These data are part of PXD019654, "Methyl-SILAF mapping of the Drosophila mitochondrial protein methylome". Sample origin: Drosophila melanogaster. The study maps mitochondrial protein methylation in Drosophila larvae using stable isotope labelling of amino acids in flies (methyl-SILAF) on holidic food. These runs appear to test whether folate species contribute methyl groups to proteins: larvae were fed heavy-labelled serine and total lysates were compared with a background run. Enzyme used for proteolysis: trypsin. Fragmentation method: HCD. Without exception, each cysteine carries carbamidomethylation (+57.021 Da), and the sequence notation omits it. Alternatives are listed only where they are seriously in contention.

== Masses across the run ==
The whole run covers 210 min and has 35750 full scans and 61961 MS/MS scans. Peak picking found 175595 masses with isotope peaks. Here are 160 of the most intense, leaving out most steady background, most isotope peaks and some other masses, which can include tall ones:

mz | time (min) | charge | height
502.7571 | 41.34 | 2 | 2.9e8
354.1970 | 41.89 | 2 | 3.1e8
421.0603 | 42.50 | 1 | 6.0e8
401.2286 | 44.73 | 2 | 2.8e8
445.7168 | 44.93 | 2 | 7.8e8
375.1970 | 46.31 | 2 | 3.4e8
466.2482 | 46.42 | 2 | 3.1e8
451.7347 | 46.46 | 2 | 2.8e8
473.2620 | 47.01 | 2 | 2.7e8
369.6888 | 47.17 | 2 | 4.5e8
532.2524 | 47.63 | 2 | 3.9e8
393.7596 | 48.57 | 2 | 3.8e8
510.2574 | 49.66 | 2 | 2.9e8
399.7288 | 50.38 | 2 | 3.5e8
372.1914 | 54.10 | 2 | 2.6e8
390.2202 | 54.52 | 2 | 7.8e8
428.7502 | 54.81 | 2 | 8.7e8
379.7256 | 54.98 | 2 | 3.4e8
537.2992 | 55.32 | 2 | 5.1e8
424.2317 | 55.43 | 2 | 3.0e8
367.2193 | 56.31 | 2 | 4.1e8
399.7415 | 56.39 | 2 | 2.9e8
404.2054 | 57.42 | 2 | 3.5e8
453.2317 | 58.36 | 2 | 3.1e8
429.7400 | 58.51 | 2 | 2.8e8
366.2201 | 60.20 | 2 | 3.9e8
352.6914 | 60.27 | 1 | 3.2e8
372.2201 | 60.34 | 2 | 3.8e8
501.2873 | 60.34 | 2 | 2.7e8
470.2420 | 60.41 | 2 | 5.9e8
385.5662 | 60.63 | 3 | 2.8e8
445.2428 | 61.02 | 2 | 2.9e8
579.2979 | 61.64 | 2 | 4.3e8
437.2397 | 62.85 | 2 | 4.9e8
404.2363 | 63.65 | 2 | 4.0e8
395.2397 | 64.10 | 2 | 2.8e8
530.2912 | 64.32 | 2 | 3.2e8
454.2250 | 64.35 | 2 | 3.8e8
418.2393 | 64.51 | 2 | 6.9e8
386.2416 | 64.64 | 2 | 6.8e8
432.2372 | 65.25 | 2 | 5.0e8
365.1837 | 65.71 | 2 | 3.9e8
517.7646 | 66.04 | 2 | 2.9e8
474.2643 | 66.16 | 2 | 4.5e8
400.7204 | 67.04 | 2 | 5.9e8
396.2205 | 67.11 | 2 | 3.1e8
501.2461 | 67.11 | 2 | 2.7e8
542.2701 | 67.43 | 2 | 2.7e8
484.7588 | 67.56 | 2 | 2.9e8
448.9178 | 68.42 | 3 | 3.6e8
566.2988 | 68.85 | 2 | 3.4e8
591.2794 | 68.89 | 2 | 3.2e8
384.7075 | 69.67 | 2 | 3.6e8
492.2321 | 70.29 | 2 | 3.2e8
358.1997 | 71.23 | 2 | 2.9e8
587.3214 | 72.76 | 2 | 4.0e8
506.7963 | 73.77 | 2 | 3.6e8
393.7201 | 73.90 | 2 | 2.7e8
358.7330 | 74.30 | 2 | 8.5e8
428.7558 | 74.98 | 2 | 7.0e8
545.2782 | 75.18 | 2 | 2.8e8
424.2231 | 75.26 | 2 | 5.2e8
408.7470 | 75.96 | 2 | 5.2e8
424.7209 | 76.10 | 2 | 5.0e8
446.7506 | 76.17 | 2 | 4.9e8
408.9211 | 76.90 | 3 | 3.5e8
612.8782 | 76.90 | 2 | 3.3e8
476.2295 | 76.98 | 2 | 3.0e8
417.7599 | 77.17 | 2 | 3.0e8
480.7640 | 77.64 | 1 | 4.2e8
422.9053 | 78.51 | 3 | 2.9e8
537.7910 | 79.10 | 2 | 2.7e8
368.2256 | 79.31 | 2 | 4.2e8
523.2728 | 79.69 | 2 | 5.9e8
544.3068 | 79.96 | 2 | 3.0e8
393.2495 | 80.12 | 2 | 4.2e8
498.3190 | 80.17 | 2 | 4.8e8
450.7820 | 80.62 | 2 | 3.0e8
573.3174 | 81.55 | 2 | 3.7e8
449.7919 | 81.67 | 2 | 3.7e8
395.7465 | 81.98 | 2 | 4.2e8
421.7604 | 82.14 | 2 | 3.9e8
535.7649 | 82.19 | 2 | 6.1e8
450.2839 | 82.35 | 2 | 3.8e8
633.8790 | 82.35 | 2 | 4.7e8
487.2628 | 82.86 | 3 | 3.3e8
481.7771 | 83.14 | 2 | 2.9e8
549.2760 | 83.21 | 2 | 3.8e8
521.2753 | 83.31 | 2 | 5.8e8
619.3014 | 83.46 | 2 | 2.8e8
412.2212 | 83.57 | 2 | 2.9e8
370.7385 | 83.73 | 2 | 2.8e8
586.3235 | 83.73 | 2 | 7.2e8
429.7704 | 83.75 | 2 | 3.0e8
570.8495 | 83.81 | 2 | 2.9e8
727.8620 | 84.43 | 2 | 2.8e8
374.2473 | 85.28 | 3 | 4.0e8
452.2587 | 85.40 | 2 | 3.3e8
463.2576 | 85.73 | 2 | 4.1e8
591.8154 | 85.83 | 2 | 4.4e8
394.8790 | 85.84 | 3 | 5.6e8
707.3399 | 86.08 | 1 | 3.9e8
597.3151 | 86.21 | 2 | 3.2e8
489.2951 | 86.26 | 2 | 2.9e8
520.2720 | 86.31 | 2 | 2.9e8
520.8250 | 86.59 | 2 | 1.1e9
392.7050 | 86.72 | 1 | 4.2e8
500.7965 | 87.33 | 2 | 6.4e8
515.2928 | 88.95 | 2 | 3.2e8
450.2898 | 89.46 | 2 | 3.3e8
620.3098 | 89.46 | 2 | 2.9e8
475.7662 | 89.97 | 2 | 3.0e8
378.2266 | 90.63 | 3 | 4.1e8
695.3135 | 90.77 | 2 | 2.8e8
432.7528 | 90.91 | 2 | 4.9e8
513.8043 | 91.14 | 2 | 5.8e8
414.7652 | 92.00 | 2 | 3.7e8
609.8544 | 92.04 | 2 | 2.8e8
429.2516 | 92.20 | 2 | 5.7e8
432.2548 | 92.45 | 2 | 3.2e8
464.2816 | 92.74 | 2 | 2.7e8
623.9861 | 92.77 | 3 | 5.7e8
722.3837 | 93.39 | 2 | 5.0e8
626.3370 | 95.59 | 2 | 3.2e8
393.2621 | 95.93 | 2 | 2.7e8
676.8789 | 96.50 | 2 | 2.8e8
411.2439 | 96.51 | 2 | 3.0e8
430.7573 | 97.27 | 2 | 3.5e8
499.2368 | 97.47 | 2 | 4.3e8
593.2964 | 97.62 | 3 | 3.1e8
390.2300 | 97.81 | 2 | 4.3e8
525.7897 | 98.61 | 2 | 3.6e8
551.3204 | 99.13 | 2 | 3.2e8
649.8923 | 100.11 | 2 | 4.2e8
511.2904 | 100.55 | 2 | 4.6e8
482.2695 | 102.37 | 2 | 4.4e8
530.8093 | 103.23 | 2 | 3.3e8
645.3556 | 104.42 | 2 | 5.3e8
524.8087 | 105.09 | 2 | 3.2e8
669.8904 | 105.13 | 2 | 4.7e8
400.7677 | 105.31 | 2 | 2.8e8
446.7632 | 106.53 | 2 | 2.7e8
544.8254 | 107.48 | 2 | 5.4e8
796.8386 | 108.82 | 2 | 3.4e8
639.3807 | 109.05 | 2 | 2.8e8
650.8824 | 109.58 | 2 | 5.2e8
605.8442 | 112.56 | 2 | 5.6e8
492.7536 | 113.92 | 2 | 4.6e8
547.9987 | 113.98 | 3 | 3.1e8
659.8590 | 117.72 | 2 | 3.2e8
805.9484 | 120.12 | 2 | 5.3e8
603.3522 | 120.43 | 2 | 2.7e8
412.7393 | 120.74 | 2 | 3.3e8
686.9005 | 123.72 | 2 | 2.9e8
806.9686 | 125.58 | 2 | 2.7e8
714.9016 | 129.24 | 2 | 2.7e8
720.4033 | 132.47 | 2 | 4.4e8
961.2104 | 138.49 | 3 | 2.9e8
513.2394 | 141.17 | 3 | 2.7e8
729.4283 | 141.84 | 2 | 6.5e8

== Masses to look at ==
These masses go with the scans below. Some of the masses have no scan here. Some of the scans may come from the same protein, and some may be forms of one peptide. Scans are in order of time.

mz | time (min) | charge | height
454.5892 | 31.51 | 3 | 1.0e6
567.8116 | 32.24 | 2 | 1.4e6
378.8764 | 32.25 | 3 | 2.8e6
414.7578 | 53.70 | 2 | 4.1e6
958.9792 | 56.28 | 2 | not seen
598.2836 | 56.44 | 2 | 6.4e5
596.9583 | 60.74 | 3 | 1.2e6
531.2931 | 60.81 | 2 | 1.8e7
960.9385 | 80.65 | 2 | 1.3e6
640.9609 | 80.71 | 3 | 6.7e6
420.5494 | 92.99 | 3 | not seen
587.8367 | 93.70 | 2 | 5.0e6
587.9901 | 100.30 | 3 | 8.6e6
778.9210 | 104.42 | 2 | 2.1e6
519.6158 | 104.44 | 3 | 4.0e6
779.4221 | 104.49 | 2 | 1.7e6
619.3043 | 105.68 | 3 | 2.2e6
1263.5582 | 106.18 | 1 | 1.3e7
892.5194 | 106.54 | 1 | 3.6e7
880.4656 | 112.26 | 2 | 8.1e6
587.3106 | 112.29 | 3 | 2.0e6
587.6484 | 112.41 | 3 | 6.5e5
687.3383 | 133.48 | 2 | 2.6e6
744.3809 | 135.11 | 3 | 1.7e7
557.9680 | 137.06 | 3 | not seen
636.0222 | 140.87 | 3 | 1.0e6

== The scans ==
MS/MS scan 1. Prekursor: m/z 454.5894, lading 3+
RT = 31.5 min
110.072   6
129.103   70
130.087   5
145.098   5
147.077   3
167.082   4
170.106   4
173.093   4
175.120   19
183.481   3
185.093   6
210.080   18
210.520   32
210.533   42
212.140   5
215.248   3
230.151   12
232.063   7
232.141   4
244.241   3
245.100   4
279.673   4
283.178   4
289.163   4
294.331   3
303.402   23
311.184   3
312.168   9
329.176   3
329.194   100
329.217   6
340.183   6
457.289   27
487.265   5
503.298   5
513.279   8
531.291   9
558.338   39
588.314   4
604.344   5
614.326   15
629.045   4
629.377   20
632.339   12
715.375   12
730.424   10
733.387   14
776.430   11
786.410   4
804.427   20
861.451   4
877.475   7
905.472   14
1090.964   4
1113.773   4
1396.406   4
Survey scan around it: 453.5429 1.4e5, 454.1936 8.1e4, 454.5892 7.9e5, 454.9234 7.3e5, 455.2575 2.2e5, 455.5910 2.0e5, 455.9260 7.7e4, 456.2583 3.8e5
What it could be:
- ARTTTTTATKPGR | very strong, 98%
Fragment matches: int TA-28 (145.098); int TA (173.093); y1 (175.120); int TK-18 (212.140); int TK (230.151); y2 (232.141); y5^2+ (279.673); int KPG (283.178); b3-18 (311.184); b3-17 (312.168); b3 (329.194); y4 (457.289); a5 (503.298); b5-18 (513.279); b5 (531.291); y5 (558.338); a6 (604.344); b6-18 (614.326); y6 (629.377); b6 (632.339); b7-18 (715.375); y7 (730.424); b7 (733.387); a8 (776.430); b8-18 (786.410); b8 (804.427); a9 (877.475); b9 (905.472)

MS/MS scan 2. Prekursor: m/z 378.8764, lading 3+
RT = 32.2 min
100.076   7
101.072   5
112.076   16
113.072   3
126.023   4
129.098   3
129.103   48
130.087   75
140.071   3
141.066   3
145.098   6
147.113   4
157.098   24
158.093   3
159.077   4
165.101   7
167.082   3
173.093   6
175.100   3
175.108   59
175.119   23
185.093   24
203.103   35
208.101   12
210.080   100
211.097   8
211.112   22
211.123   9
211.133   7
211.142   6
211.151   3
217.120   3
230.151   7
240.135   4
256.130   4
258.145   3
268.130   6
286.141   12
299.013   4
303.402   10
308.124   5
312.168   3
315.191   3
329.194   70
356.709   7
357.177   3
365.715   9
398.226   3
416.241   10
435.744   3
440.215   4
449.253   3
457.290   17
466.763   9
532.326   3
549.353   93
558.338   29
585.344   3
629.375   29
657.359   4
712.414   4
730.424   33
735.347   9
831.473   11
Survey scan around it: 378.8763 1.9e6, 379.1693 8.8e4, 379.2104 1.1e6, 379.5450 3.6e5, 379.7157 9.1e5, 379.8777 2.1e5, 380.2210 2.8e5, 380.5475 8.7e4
Against scan 1, this peptide measures about 227.14 Da lighter. The peaks in common include that scan's y1, y4, y5, y6 and y7.
What it could be:
- TTTTTATKPGR | very strong, 99%
Fragment matches: int TA-28 (145.098); y1-17 (158.093); y3^2+ (165.101); int TA (173.093); a2 (175.108); y1 (175.119); b2-18 (185.093); b2 (203.103); int TK (230.151); b3-18 (286.141); y3-17 (312.168); y6^2+ (315.191); y3 (329.194); y7-18^2+ (356.709); y7^2+ (365.715); y8^2+ (416.241); y4 (457.290); y9^2+ (466.763); y5 (558.338); y6 (629.375); y7-18 (712.414); y7 (730.424); y8 (831.473)

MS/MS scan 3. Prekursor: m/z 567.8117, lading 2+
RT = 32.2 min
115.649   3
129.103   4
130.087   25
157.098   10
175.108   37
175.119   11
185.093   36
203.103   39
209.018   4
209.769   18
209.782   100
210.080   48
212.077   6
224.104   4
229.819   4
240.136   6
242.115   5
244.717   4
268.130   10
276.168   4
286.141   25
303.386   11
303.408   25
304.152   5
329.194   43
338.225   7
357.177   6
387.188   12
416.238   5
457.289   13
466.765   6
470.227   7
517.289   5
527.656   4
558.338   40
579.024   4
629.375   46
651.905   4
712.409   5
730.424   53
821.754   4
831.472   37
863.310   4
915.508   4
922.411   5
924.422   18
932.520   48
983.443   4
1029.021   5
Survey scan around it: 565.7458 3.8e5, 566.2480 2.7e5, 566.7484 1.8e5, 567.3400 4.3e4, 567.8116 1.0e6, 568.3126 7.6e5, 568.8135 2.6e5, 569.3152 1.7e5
Same neutral mass as scan 2, in a different charge state and at about the same time. Shared peaks include that scan's y3, y4, y5, y6, y7, y8, y8^2+ and y9^2+.
What it could be:
- TTTTTATKPGR | very strong, 99%
Fragment matches: a2 (175.108); y1 (175.119); b2-18 (185.093); b2 (203.103); b3-18 (286.141); b3 (304.152); y3 (329.194); b4-18 (387.188); y8^2+ (416.238); y4 (457.289); y9^2+ (466.765); y10^2+ (517.289); y5 (558.338); y6 (629.375); y7-18 (712.409); y7 (730.424); y8 (831.472); y9 (932.520)

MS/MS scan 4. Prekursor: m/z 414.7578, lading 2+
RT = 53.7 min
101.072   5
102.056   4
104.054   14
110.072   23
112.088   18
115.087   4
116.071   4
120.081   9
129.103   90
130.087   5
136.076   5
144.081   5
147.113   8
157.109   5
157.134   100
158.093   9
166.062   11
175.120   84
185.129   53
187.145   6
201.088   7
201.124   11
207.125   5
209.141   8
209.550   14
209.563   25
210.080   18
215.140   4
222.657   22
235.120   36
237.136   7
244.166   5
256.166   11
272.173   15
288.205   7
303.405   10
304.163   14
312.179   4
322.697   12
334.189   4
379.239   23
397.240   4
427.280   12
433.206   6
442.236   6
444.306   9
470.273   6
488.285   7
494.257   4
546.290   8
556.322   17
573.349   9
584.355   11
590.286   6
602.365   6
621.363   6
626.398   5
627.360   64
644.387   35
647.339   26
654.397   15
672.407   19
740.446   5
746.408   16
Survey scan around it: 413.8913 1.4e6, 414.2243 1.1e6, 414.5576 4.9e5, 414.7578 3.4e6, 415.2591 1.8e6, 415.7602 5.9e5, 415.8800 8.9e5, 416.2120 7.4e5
What it could be:
- ALAELRR | moderate, 75%
Fragment matches: immonium E (102.056); immonium R-17 (112.088); y1-18 (157.109); a2 (157.134); y1-17 (158.093); y1 (175.120); b2 (185.129); int AE (201.088); b3 (256.166); y5^2+ (322.697); y6^2+ (379.239); y3-17 (427.280); y3 (444.306); int AELR (470.273); y4-17 (556.322); y4 (573.349); a6 (626.398); y5-17 (627.360); y5 (644.387); b6 (654.397); y6-17 (740.446)

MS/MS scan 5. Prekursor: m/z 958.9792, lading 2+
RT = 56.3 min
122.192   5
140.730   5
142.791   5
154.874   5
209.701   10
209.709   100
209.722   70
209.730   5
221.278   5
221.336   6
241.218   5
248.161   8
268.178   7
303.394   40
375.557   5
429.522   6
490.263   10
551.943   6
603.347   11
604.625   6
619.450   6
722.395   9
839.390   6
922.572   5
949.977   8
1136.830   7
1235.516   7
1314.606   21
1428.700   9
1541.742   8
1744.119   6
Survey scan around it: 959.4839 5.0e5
What it could be:
- KRPQPDNAEYDINQTK | strong, 90%
Fragment matches: y2 (248.161); b2-17 (268.178); y4 (490.263); y5 (603.347); b6 (722.395); precursor-18^2+ (949.977); b11 (1314.606); b13 (1541.742)

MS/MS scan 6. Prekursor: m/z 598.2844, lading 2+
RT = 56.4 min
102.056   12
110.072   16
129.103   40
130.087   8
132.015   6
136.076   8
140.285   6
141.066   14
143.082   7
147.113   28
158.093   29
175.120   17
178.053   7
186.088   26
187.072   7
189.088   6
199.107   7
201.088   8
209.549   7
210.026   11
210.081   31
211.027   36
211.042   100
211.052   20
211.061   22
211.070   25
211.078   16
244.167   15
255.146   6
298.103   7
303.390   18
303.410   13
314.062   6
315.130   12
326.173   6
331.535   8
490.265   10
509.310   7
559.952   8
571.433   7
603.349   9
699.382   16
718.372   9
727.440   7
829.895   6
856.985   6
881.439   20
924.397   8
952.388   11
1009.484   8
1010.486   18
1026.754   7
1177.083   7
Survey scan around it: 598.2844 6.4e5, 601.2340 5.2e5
What it could be:
- NAEYDINQTK | very strong, 99%
Fragment matches: immonium E (102.056); y1-18 (129.103); y1-17 (130.087); immonium Y (136.076); y1 (147.113); a2 (158.093); b2 (186.088); b3-17 (298.103); b3 (315.130); y4 (490.265); y5 (603.349); y6 (718.372); y7 (881.439); y8 (1010.486)

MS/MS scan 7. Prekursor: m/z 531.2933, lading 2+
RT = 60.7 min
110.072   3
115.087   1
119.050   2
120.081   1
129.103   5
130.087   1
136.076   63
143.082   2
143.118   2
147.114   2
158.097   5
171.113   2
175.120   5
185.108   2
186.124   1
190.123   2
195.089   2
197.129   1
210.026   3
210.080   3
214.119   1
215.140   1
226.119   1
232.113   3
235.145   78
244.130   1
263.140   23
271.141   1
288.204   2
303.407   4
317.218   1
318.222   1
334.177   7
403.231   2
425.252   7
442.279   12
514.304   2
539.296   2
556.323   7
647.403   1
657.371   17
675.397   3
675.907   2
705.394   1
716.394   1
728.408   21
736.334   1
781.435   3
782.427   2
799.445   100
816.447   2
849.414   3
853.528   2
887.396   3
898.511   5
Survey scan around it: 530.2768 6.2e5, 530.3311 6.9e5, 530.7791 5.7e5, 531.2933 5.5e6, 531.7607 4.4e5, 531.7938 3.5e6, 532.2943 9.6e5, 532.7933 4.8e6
What it could be:
- YVAATNPGIR | very strong, 99%
Fragment matches: int AA-28 (115.087); immonium Y (136.076); int AA (143.082); int VA-28 (143.118); int VA (171.113); y1 (175.120); int AAT-18 (226.119); a2 (235.145); int AAT (244.130); b2 (263.140); y2 (288.204); b3 (334.177); y4-17 (425.252); y4 (442.279); y5-17 (539.296); y5 (556.323); y6 (657.371); y7 (728.408); y8-18 (781.435); y8 (799.445); y9 (898.511)

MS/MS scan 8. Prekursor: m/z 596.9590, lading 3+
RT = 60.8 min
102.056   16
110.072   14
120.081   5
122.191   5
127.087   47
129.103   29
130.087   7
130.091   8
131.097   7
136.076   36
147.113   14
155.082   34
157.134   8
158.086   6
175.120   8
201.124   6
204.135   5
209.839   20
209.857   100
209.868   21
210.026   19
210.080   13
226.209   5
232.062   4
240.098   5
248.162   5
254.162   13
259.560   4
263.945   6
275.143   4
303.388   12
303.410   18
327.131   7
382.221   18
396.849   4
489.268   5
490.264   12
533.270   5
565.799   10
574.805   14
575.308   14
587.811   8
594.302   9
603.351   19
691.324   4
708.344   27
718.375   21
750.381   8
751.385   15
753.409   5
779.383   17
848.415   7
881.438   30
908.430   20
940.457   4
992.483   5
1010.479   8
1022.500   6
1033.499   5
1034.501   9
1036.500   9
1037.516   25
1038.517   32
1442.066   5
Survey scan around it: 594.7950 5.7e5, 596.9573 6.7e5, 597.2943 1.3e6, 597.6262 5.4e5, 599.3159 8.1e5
Relative to scan 5, this peptide measures about 128.09 Da lighter. Recurring here: that scan's y2, y4 and y5. Shifted by that mass: scan 5's b6 to 594.302 (b5 here).
What it could be:
- RPQPDNAEYDINQTK | very strong, 99%
Fragment matches: immonium E (102.056); y1-18 (129.103); y1-17 (130.087); immonium Y (136.076); y1 (147.113); y2 (248.162); b2 (254.162); int PDN (327.131); b3 (382.221); y4 (490.264); b5 (594.302); y5 (603.351); b6-17 (691.324); b6 (708.344); y6 (718.375); a7 (751.385); b7 (779.383); y7 (881.438); b8 (908.430); y8 (1010.479)

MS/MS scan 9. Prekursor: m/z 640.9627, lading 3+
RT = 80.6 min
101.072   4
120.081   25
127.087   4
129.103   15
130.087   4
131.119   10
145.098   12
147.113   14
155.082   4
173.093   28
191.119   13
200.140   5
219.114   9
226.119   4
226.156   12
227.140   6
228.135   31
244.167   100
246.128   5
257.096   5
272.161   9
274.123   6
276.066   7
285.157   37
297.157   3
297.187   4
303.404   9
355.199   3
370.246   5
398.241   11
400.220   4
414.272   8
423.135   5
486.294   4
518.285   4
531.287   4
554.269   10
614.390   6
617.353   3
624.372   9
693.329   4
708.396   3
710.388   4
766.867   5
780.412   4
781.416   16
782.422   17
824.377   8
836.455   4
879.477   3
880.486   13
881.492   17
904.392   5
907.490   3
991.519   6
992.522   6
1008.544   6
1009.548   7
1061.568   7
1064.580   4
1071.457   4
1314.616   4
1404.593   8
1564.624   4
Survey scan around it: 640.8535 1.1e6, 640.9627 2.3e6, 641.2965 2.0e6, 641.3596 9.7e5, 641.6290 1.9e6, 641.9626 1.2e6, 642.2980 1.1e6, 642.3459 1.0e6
What it could be:
- ICDFAGCENRPDLEPK | very strong, 99%
Fragment matches: immonium F (120.081); y1-18 (129.103); y1-17 (130.087); y1 (147.113); y2-18 (226.156); y2-17 (227.140); y2 (244.167); a2 (246.128); b2 (274.123); y3-18 (355.199); int CDF (423.135); y4 (486.294); y12^2+ (693.329); y13^2+ (766.867); y14^2+ (824.377); y15^2+ (904.392); y11 (1314.616)

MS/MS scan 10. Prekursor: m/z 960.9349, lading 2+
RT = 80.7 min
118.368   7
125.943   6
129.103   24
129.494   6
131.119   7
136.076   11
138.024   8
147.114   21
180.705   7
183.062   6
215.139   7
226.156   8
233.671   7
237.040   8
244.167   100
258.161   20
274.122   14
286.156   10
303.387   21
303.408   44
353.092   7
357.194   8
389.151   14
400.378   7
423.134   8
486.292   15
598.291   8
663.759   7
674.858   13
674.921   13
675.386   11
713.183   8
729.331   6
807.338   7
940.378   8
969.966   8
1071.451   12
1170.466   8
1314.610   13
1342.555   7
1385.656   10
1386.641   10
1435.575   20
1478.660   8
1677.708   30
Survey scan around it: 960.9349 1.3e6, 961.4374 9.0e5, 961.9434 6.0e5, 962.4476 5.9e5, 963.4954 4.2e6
Same neutral mass as scan 9, at another charge and at about the same time. The peaks in common include that scan's b2, y1, y2, y4 and y11.
What it could be:
- ICDFAGCENRPDLEPK | strong, 90%
Fragment matches: y1-18 (129.103); y1 (147.114); y2-18 (226.156); y2 (244.167); b2 (274.122); b3 (389.151); int CDF (423.134); y4 (486.292); y11 (1314.610); y12 (1385.656); b12 (1435.575); b14 (1677.708)

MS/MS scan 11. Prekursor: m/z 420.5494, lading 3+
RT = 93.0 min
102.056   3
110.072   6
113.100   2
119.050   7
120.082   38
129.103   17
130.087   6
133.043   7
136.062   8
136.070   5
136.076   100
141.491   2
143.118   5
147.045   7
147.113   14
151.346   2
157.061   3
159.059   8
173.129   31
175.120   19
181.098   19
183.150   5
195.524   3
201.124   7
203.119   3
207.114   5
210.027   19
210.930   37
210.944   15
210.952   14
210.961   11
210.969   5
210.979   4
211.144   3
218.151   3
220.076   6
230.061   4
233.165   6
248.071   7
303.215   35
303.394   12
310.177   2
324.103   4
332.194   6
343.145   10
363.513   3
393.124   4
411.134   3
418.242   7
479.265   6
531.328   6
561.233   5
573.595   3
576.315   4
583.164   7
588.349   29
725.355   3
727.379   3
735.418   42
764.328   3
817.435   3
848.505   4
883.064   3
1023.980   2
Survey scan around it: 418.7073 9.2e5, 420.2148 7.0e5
What it could be:
- YCSIFGLDKR via the M+1 peak | very strong, 99%
Fragment matches: immonium F (120.082); immonium C(cam) (133.043); immonium Y (136.076); int SI-28 (173.129); y1 (175.120); int SI (201.124); int CS-28 (220.076); int CS-18 (230.061); int CS (248.071); y2 (303.215); b2 (324.103); b3-18 (393.124); b3 (411.134); y3 (418.242); y4 (531.328); y5 (588.349); y6 (735.418); y7 (848.505)

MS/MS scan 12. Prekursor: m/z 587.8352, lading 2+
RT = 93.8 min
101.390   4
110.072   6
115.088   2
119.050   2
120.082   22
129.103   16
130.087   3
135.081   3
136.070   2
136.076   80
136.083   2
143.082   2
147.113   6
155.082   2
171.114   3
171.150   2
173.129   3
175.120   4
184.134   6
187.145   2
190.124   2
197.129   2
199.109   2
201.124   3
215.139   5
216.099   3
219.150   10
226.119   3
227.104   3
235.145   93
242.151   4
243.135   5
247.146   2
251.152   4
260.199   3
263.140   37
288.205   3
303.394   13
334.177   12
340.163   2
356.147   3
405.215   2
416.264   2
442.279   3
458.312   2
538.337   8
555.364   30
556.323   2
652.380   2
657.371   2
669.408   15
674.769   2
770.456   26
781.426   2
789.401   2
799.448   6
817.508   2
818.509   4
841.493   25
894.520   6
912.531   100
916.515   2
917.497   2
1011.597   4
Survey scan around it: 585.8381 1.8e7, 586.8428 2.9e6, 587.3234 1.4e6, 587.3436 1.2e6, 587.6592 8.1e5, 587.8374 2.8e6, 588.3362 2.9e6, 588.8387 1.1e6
Relative to scan 7, the neutral mass is about 113.08 Da heavier. Recurring here: that scan's b2 and b3. Shifted by that mass: that scan's y1 to 288.205 (y2 here), y4 to 555.364 (y5 here), y5 to 669.408 (y6 here), y6 to 770.456 (y7 here), y7 to 841.493 (y8 here).
What it could be:
- YVAATNPGIRL | very strong, 99%
Fragment matches: int AA-28 (115.088); immonium Y (136.076); int AA (143.082); int PG (155.082); int VA (171.114); int TN (216.099); a2 (235.145); int VAA (242.151); b2 (263.140); y2 (288.205); b3 (334.177); b4 (405.215); y4 (458.312); y5-17 (538.337); y5 (555.364); y6-17 (652.380); y6 (669.408); y7 (770.456); y8 (841.493); y9-18 (894.520); y9 (912.531); y10 (1011.597)

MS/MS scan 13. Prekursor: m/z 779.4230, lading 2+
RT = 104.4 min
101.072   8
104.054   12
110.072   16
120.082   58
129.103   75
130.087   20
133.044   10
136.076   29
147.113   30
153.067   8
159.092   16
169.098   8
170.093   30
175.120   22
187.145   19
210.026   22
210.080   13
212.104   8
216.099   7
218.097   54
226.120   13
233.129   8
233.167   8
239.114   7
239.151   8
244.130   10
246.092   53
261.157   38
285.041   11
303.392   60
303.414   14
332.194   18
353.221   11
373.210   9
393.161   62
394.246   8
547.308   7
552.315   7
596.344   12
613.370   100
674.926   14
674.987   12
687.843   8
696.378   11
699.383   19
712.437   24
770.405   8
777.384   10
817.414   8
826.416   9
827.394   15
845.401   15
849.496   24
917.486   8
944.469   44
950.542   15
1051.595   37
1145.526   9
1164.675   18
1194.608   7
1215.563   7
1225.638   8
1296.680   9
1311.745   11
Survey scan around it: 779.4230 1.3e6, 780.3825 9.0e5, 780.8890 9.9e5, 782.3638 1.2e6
What it could be:
- NMFLTTHVPALANK via the M+1 peak | very strong, 99%
Fragment matches: immonium M (104.054); immonium H (110.072); immonium F (120.082); y1-18 (129.103); y1-17 (130.087); y1 (147.113); int PA (169.098); a2 (218.097); int TH (239.114); y2-17 (244.130); b2 (246.092); y2 (261.157); y3 (332.194); int PALA (353.221); b3 (393.161); y6-17 (596.344); y6 (613.370); y7 (712.437); precursor-17^2+ (770.405); b7-18 (827.394); b7 (845.401); y8 (849.496); b8 (944.469); y9 (950.542); y10 (1051.595); y11 (1164.675); b11 (1225.638); b12 (1296.680); y12 (1311.745)

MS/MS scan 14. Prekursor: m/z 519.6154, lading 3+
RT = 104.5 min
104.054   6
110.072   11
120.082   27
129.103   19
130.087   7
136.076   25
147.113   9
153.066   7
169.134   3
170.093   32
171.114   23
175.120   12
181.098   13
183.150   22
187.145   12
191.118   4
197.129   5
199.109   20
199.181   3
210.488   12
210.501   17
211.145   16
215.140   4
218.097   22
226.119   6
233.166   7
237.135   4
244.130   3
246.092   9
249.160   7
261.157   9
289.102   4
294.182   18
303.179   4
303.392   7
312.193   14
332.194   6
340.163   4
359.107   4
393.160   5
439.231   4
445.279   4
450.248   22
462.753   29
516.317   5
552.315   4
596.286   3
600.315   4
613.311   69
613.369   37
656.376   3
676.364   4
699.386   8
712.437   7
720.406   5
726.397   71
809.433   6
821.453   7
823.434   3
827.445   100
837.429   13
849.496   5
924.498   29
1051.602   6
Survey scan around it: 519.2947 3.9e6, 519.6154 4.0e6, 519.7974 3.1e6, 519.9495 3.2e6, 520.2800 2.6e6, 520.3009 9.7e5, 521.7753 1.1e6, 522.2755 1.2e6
What it could be:
- NMFLTTHVPALANK | very strong, 99%
Fragment matches: immonium M (104.054); immonium H (110.072); immonium F (120.082); y1-18 (129.103); y1-17 (130.087); y1 (147.113); a2 (218.097); y2-17 (244.130); b2 (246.092); y2 (261.157); y3 (332.194); int TTH (340.163); b3 (393.160); int TTHV (439.231); y4 (445.279); y5 (516.317); y6 (613.369); y12^2+ (656.376); y7 (712.437); y8 (849.496); y10 (1051.602)
Likely also present: LPTLYFQR (2+), giving y1 (175.120); b2 (211.145); y2 (303.179); b3 (312.193); y3 (450.248); y4 (613.311); y5 (726.397); y6 (827.445); y7 (924.498)

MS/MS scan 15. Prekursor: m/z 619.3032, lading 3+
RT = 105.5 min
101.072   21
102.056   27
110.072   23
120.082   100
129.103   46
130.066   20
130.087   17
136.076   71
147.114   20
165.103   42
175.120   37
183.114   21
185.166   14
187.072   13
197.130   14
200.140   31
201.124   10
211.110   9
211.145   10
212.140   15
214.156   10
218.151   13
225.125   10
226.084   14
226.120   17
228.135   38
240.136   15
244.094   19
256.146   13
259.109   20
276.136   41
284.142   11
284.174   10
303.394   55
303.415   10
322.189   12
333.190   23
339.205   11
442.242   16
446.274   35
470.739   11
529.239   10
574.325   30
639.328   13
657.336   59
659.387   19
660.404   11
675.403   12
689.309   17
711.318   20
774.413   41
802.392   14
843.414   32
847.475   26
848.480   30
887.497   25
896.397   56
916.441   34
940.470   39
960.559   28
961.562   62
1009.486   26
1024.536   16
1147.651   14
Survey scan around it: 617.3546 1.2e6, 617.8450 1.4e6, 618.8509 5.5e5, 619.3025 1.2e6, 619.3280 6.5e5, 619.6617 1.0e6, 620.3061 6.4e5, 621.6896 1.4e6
What it could be:
- IPQGWGYNPWSQTGHK | very strong, 99%
Fragment matches: immonium Q (101.072); immonium H (110.072); y1-18 (129.103); y1-17 (130.087); immonium Y (136.076); y1 (147.114); b2 (211.145); y2 (284.174); b3 (339.205); y4 (442.242); y8^2+ (470.739); b6 (639.328); y6 (657.336); int PQGWGY (689.309); b7 (802.392); y7 (843.414); b8 (916.441); y8 (940.470)

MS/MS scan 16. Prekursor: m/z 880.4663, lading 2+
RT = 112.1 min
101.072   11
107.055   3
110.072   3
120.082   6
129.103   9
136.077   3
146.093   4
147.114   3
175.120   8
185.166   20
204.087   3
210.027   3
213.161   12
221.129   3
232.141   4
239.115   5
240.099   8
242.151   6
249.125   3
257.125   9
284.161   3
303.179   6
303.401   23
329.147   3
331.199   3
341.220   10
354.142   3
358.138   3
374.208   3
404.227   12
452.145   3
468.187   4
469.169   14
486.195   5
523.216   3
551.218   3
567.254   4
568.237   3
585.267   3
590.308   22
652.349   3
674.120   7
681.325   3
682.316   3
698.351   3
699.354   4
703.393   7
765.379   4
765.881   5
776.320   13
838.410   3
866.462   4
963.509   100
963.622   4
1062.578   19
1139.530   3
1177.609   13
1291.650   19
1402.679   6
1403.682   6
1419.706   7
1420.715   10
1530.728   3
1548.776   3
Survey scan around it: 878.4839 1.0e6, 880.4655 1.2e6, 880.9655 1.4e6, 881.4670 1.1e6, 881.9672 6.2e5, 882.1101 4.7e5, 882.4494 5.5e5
What it could be:
- VIQQNDVPYIWTAGR | very strong, 99%
Fragment matches: immonium Q (101.072); immonium Y (136.077); y1 (175.120); a2 (185.166); b2 (213.161); y2 (232.141); int IQ (242.151); int QQ (257.125); y3 (303.179); int NDV (329.147); b3 (341.220); int QND (358.138); int PYI (374.208); y4 (404.227); int QQND (486.195); y5 (590.308); b6-17 (681.325); b6 (698.351); y6 (703.393); y13-18^2+ (765.379); y13-17^2+ (765.881); y7 (866.462); y8 (963.509); y9 (1062.578); y10 (1177.609); y11 (1291.650); y12-17 (1402.679); y12-17 M+1 (1403.682); y12 (1419.706); y12 M+1 (1420.715); y13-17 (1530.728)

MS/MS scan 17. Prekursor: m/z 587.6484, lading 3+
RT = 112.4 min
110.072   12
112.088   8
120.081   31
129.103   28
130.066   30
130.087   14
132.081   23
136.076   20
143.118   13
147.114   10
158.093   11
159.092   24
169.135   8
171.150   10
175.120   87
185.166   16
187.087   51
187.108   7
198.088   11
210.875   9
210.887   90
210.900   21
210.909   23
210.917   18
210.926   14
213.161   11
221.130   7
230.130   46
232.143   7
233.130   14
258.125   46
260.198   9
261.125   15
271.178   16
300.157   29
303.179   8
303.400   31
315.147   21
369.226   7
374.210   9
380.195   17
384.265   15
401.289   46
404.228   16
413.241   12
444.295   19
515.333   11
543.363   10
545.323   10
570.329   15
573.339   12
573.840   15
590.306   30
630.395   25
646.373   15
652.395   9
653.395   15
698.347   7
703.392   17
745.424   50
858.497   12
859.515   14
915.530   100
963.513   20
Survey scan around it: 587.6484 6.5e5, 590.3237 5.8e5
What it could be:
- VIQQNDVPYIWTAGR via the M+1 peak | very strong, 99%
Fragment matches: immonium R-17 (112.088); immonium Y (136.076); y1-17 (158.093); immonium W (159.092); y1 (175.120); a2 (185.166); b2 (213.161); y2 (232.143); y3 (303.179); y4 (404.228); y5 (590.306); b6 (698.347); y6 (703.392); y8 (963.513)

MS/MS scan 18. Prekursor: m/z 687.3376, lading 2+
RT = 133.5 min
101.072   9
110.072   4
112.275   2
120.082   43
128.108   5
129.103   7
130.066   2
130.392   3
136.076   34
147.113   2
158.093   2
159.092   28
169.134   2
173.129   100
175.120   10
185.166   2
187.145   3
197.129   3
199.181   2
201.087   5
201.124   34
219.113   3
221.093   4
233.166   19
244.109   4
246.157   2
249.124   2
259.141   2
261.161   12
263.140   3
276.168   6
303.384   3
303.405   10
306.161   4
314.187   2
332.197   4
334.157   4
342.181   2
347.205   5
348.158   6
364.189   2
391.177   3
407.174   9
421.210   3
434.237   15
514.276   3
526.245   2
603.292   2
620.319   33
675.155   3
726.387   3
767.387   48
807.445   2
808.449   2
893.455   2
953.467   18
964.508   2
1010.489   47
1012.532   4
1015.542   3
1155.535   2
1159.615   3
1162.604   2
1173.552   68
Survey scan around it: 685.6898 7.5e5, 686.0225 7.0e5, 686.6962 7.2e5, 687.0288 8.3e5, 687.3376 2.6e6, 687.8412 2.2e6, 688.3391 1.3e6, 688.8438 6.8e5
What it could be:
- TVYGWFWSATR | very strong, 99%
Fragment matches: immonium F (120.082); immonium Y (136.076); y1-17 (158.093); immonium W (159.092); a2 (173.129); y1 (175.120); b2 (201.124); int YG (221.093); int GW (244.109); y2-17 (259.141); int VY (263.140); y2 (276.168); int WF-28 (306.161); int WF (334.157); y3 (347.205); b3 (364.189); int GWF (391.177); int YGW (407.174); b4 (421.210); y4 (434.237); y5-17 (603.292); y5 (620.319); y6 (767.387); y7 (953.467); y8 (1010.489); y9-18 (1155.535); y9 (1173.552)

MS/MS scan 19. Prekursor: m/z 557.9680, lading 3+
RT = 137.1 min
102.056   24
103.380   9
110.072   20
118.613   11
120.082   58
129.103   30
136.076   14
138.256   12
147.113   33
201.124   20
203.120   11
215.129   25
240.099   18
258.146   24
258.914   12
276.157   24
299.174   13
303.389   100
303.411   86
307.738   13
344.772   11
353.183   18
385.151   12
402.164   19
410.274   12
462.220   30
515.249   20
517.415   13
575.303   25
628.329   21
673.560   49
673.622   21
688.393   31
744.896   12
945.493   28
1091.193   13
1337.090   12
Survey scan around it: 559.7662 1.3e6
What it could be:
- LSGGAELVEQLLAN(+0.98)EK | very strong, 98%
Fragment matches: immonium E (102.056); y1-18 (129.103); y1 (147.113); b2 (201.124); b3 (258.146); y2 (276.157); y4 (462.220); b6 (515.249); y5 (575.303); b7 (628.329); y6 (688.393); y8 (945.493)

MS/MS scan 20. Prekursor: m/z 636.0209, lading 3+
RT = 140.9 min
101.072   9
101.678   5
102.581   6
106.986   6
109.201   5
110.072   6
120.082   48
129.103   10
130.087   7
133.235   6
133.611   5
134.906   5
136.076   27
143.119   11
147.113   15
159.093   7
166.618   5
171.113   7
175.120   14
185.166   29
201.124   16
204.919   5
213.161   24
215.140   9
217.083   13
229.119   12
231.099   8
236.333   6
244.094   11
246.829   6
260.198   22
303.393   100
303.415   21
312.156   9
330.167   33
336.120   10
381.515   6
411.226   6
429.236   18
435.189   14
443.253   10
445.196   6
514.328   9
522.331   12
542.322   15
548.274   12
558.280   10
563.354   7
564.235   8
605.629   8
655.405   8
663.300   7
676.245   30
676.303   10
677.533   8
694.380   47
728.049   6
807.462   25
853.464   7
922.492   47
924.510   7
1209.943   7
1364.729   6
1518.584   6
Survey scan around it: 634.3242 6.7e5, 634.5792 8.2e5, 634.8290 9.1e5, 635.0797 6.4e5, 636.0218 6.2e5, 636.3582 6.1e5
What it could be:
- IVSEILDTLDIGDYVIK | very strong, 99%
Fragment matches: y1-18 (129.103); y1-17 (130.087); immonium Y (136.076); y1 (147.113); a2 (185.166); b2 (213.161); y2 (260.198); int SEI-18 (312.156); int SEI (330.167); int GDY (336.120); b4-18 (411.226); b4 (429.236); int GDYV (435.189); int SEIL (443.253); int DTLD (445.196); a5 (514.328); y4 (522.331); b5 (542.322); b6 (655.405); y6 (694.380); y7 (807.462); b8-18 (853.464); y8 (922.492); y12 (1364.729)

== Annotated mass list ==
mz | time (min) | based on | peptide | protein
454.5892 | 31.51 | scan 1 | ARTTTTTATKPGR | slf
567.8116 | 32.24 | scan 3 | TTTTTATKPGR | slf
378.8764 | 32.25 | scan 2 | TTTTTATKPGR | slf
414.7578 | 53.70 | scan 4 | ALAELRR (uncertain) | -
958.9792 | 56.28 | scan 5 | KRPQPDNAEYDINQTK | slf
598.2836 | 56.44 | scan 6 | NAEYDINQTK | slf
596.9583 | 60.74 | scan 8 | RPQPDNAEYDINQTK | slf
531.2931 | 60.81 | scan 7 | YVAATNPGIR | slf
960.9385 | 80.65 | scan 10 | ICDFAGCENRPDLEPK | slf
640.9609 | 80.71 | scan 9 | ICDFAGCENRPDLEPK | slf
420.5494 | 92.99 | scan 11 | YCSIFGLDKR via the M+1 peak | HisRS
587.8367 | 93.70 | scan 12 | YVAATNPGIRL | slf
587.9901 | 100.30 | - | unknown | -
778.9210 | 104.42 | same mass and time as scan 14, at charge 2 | NMFLTTHVPALANK | slf
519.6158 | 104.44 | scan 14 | NMFLTTHVPALANK | slf
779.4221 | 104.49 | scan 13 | NMFLTTHVPALANK via the M+1 peak | slf
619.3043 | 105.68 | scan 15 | IPQGWGYNPWSQTGHK | slf
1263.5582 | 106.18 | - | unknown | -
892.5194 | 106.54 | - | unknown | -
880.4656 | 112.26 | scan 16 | VIQQNDVPYIWTAGR | slf
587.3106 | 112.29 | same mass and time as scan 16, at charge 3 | VIQQNDVPYIWTAGR | slf
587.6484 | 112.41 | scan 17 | VIQQNDVPYIWTAGR via the M+1 peak | slf
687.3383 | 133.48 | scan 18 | TVYGWFWSATR | slf
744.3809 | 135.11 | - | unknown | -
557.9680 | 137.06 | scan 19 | LSGGAELVEQLLAN(+0.98)EK | HisRS
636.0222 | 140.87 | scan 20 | IVSEILDTLDIGDYVIK | HisRS

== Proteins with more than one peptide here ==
- Scans 1, 2, 3, 5, 6, 7, 8, 9, 10, 12, 13, 14, 15, 16, 17 and 18: 12 peptides of HL04814p (slf, Q8SZK9). These scans cover residues 20-32, 55-68, 101-142, 151-182 and 221-231 of its 231 residues.
- Scans 11, 19 and 20: 3 peptides of histidine--tRNA ligase (HisRS, Q8IQX8). These scans cover residues 239-255, 318-333 and 353-362 of its 564 residues.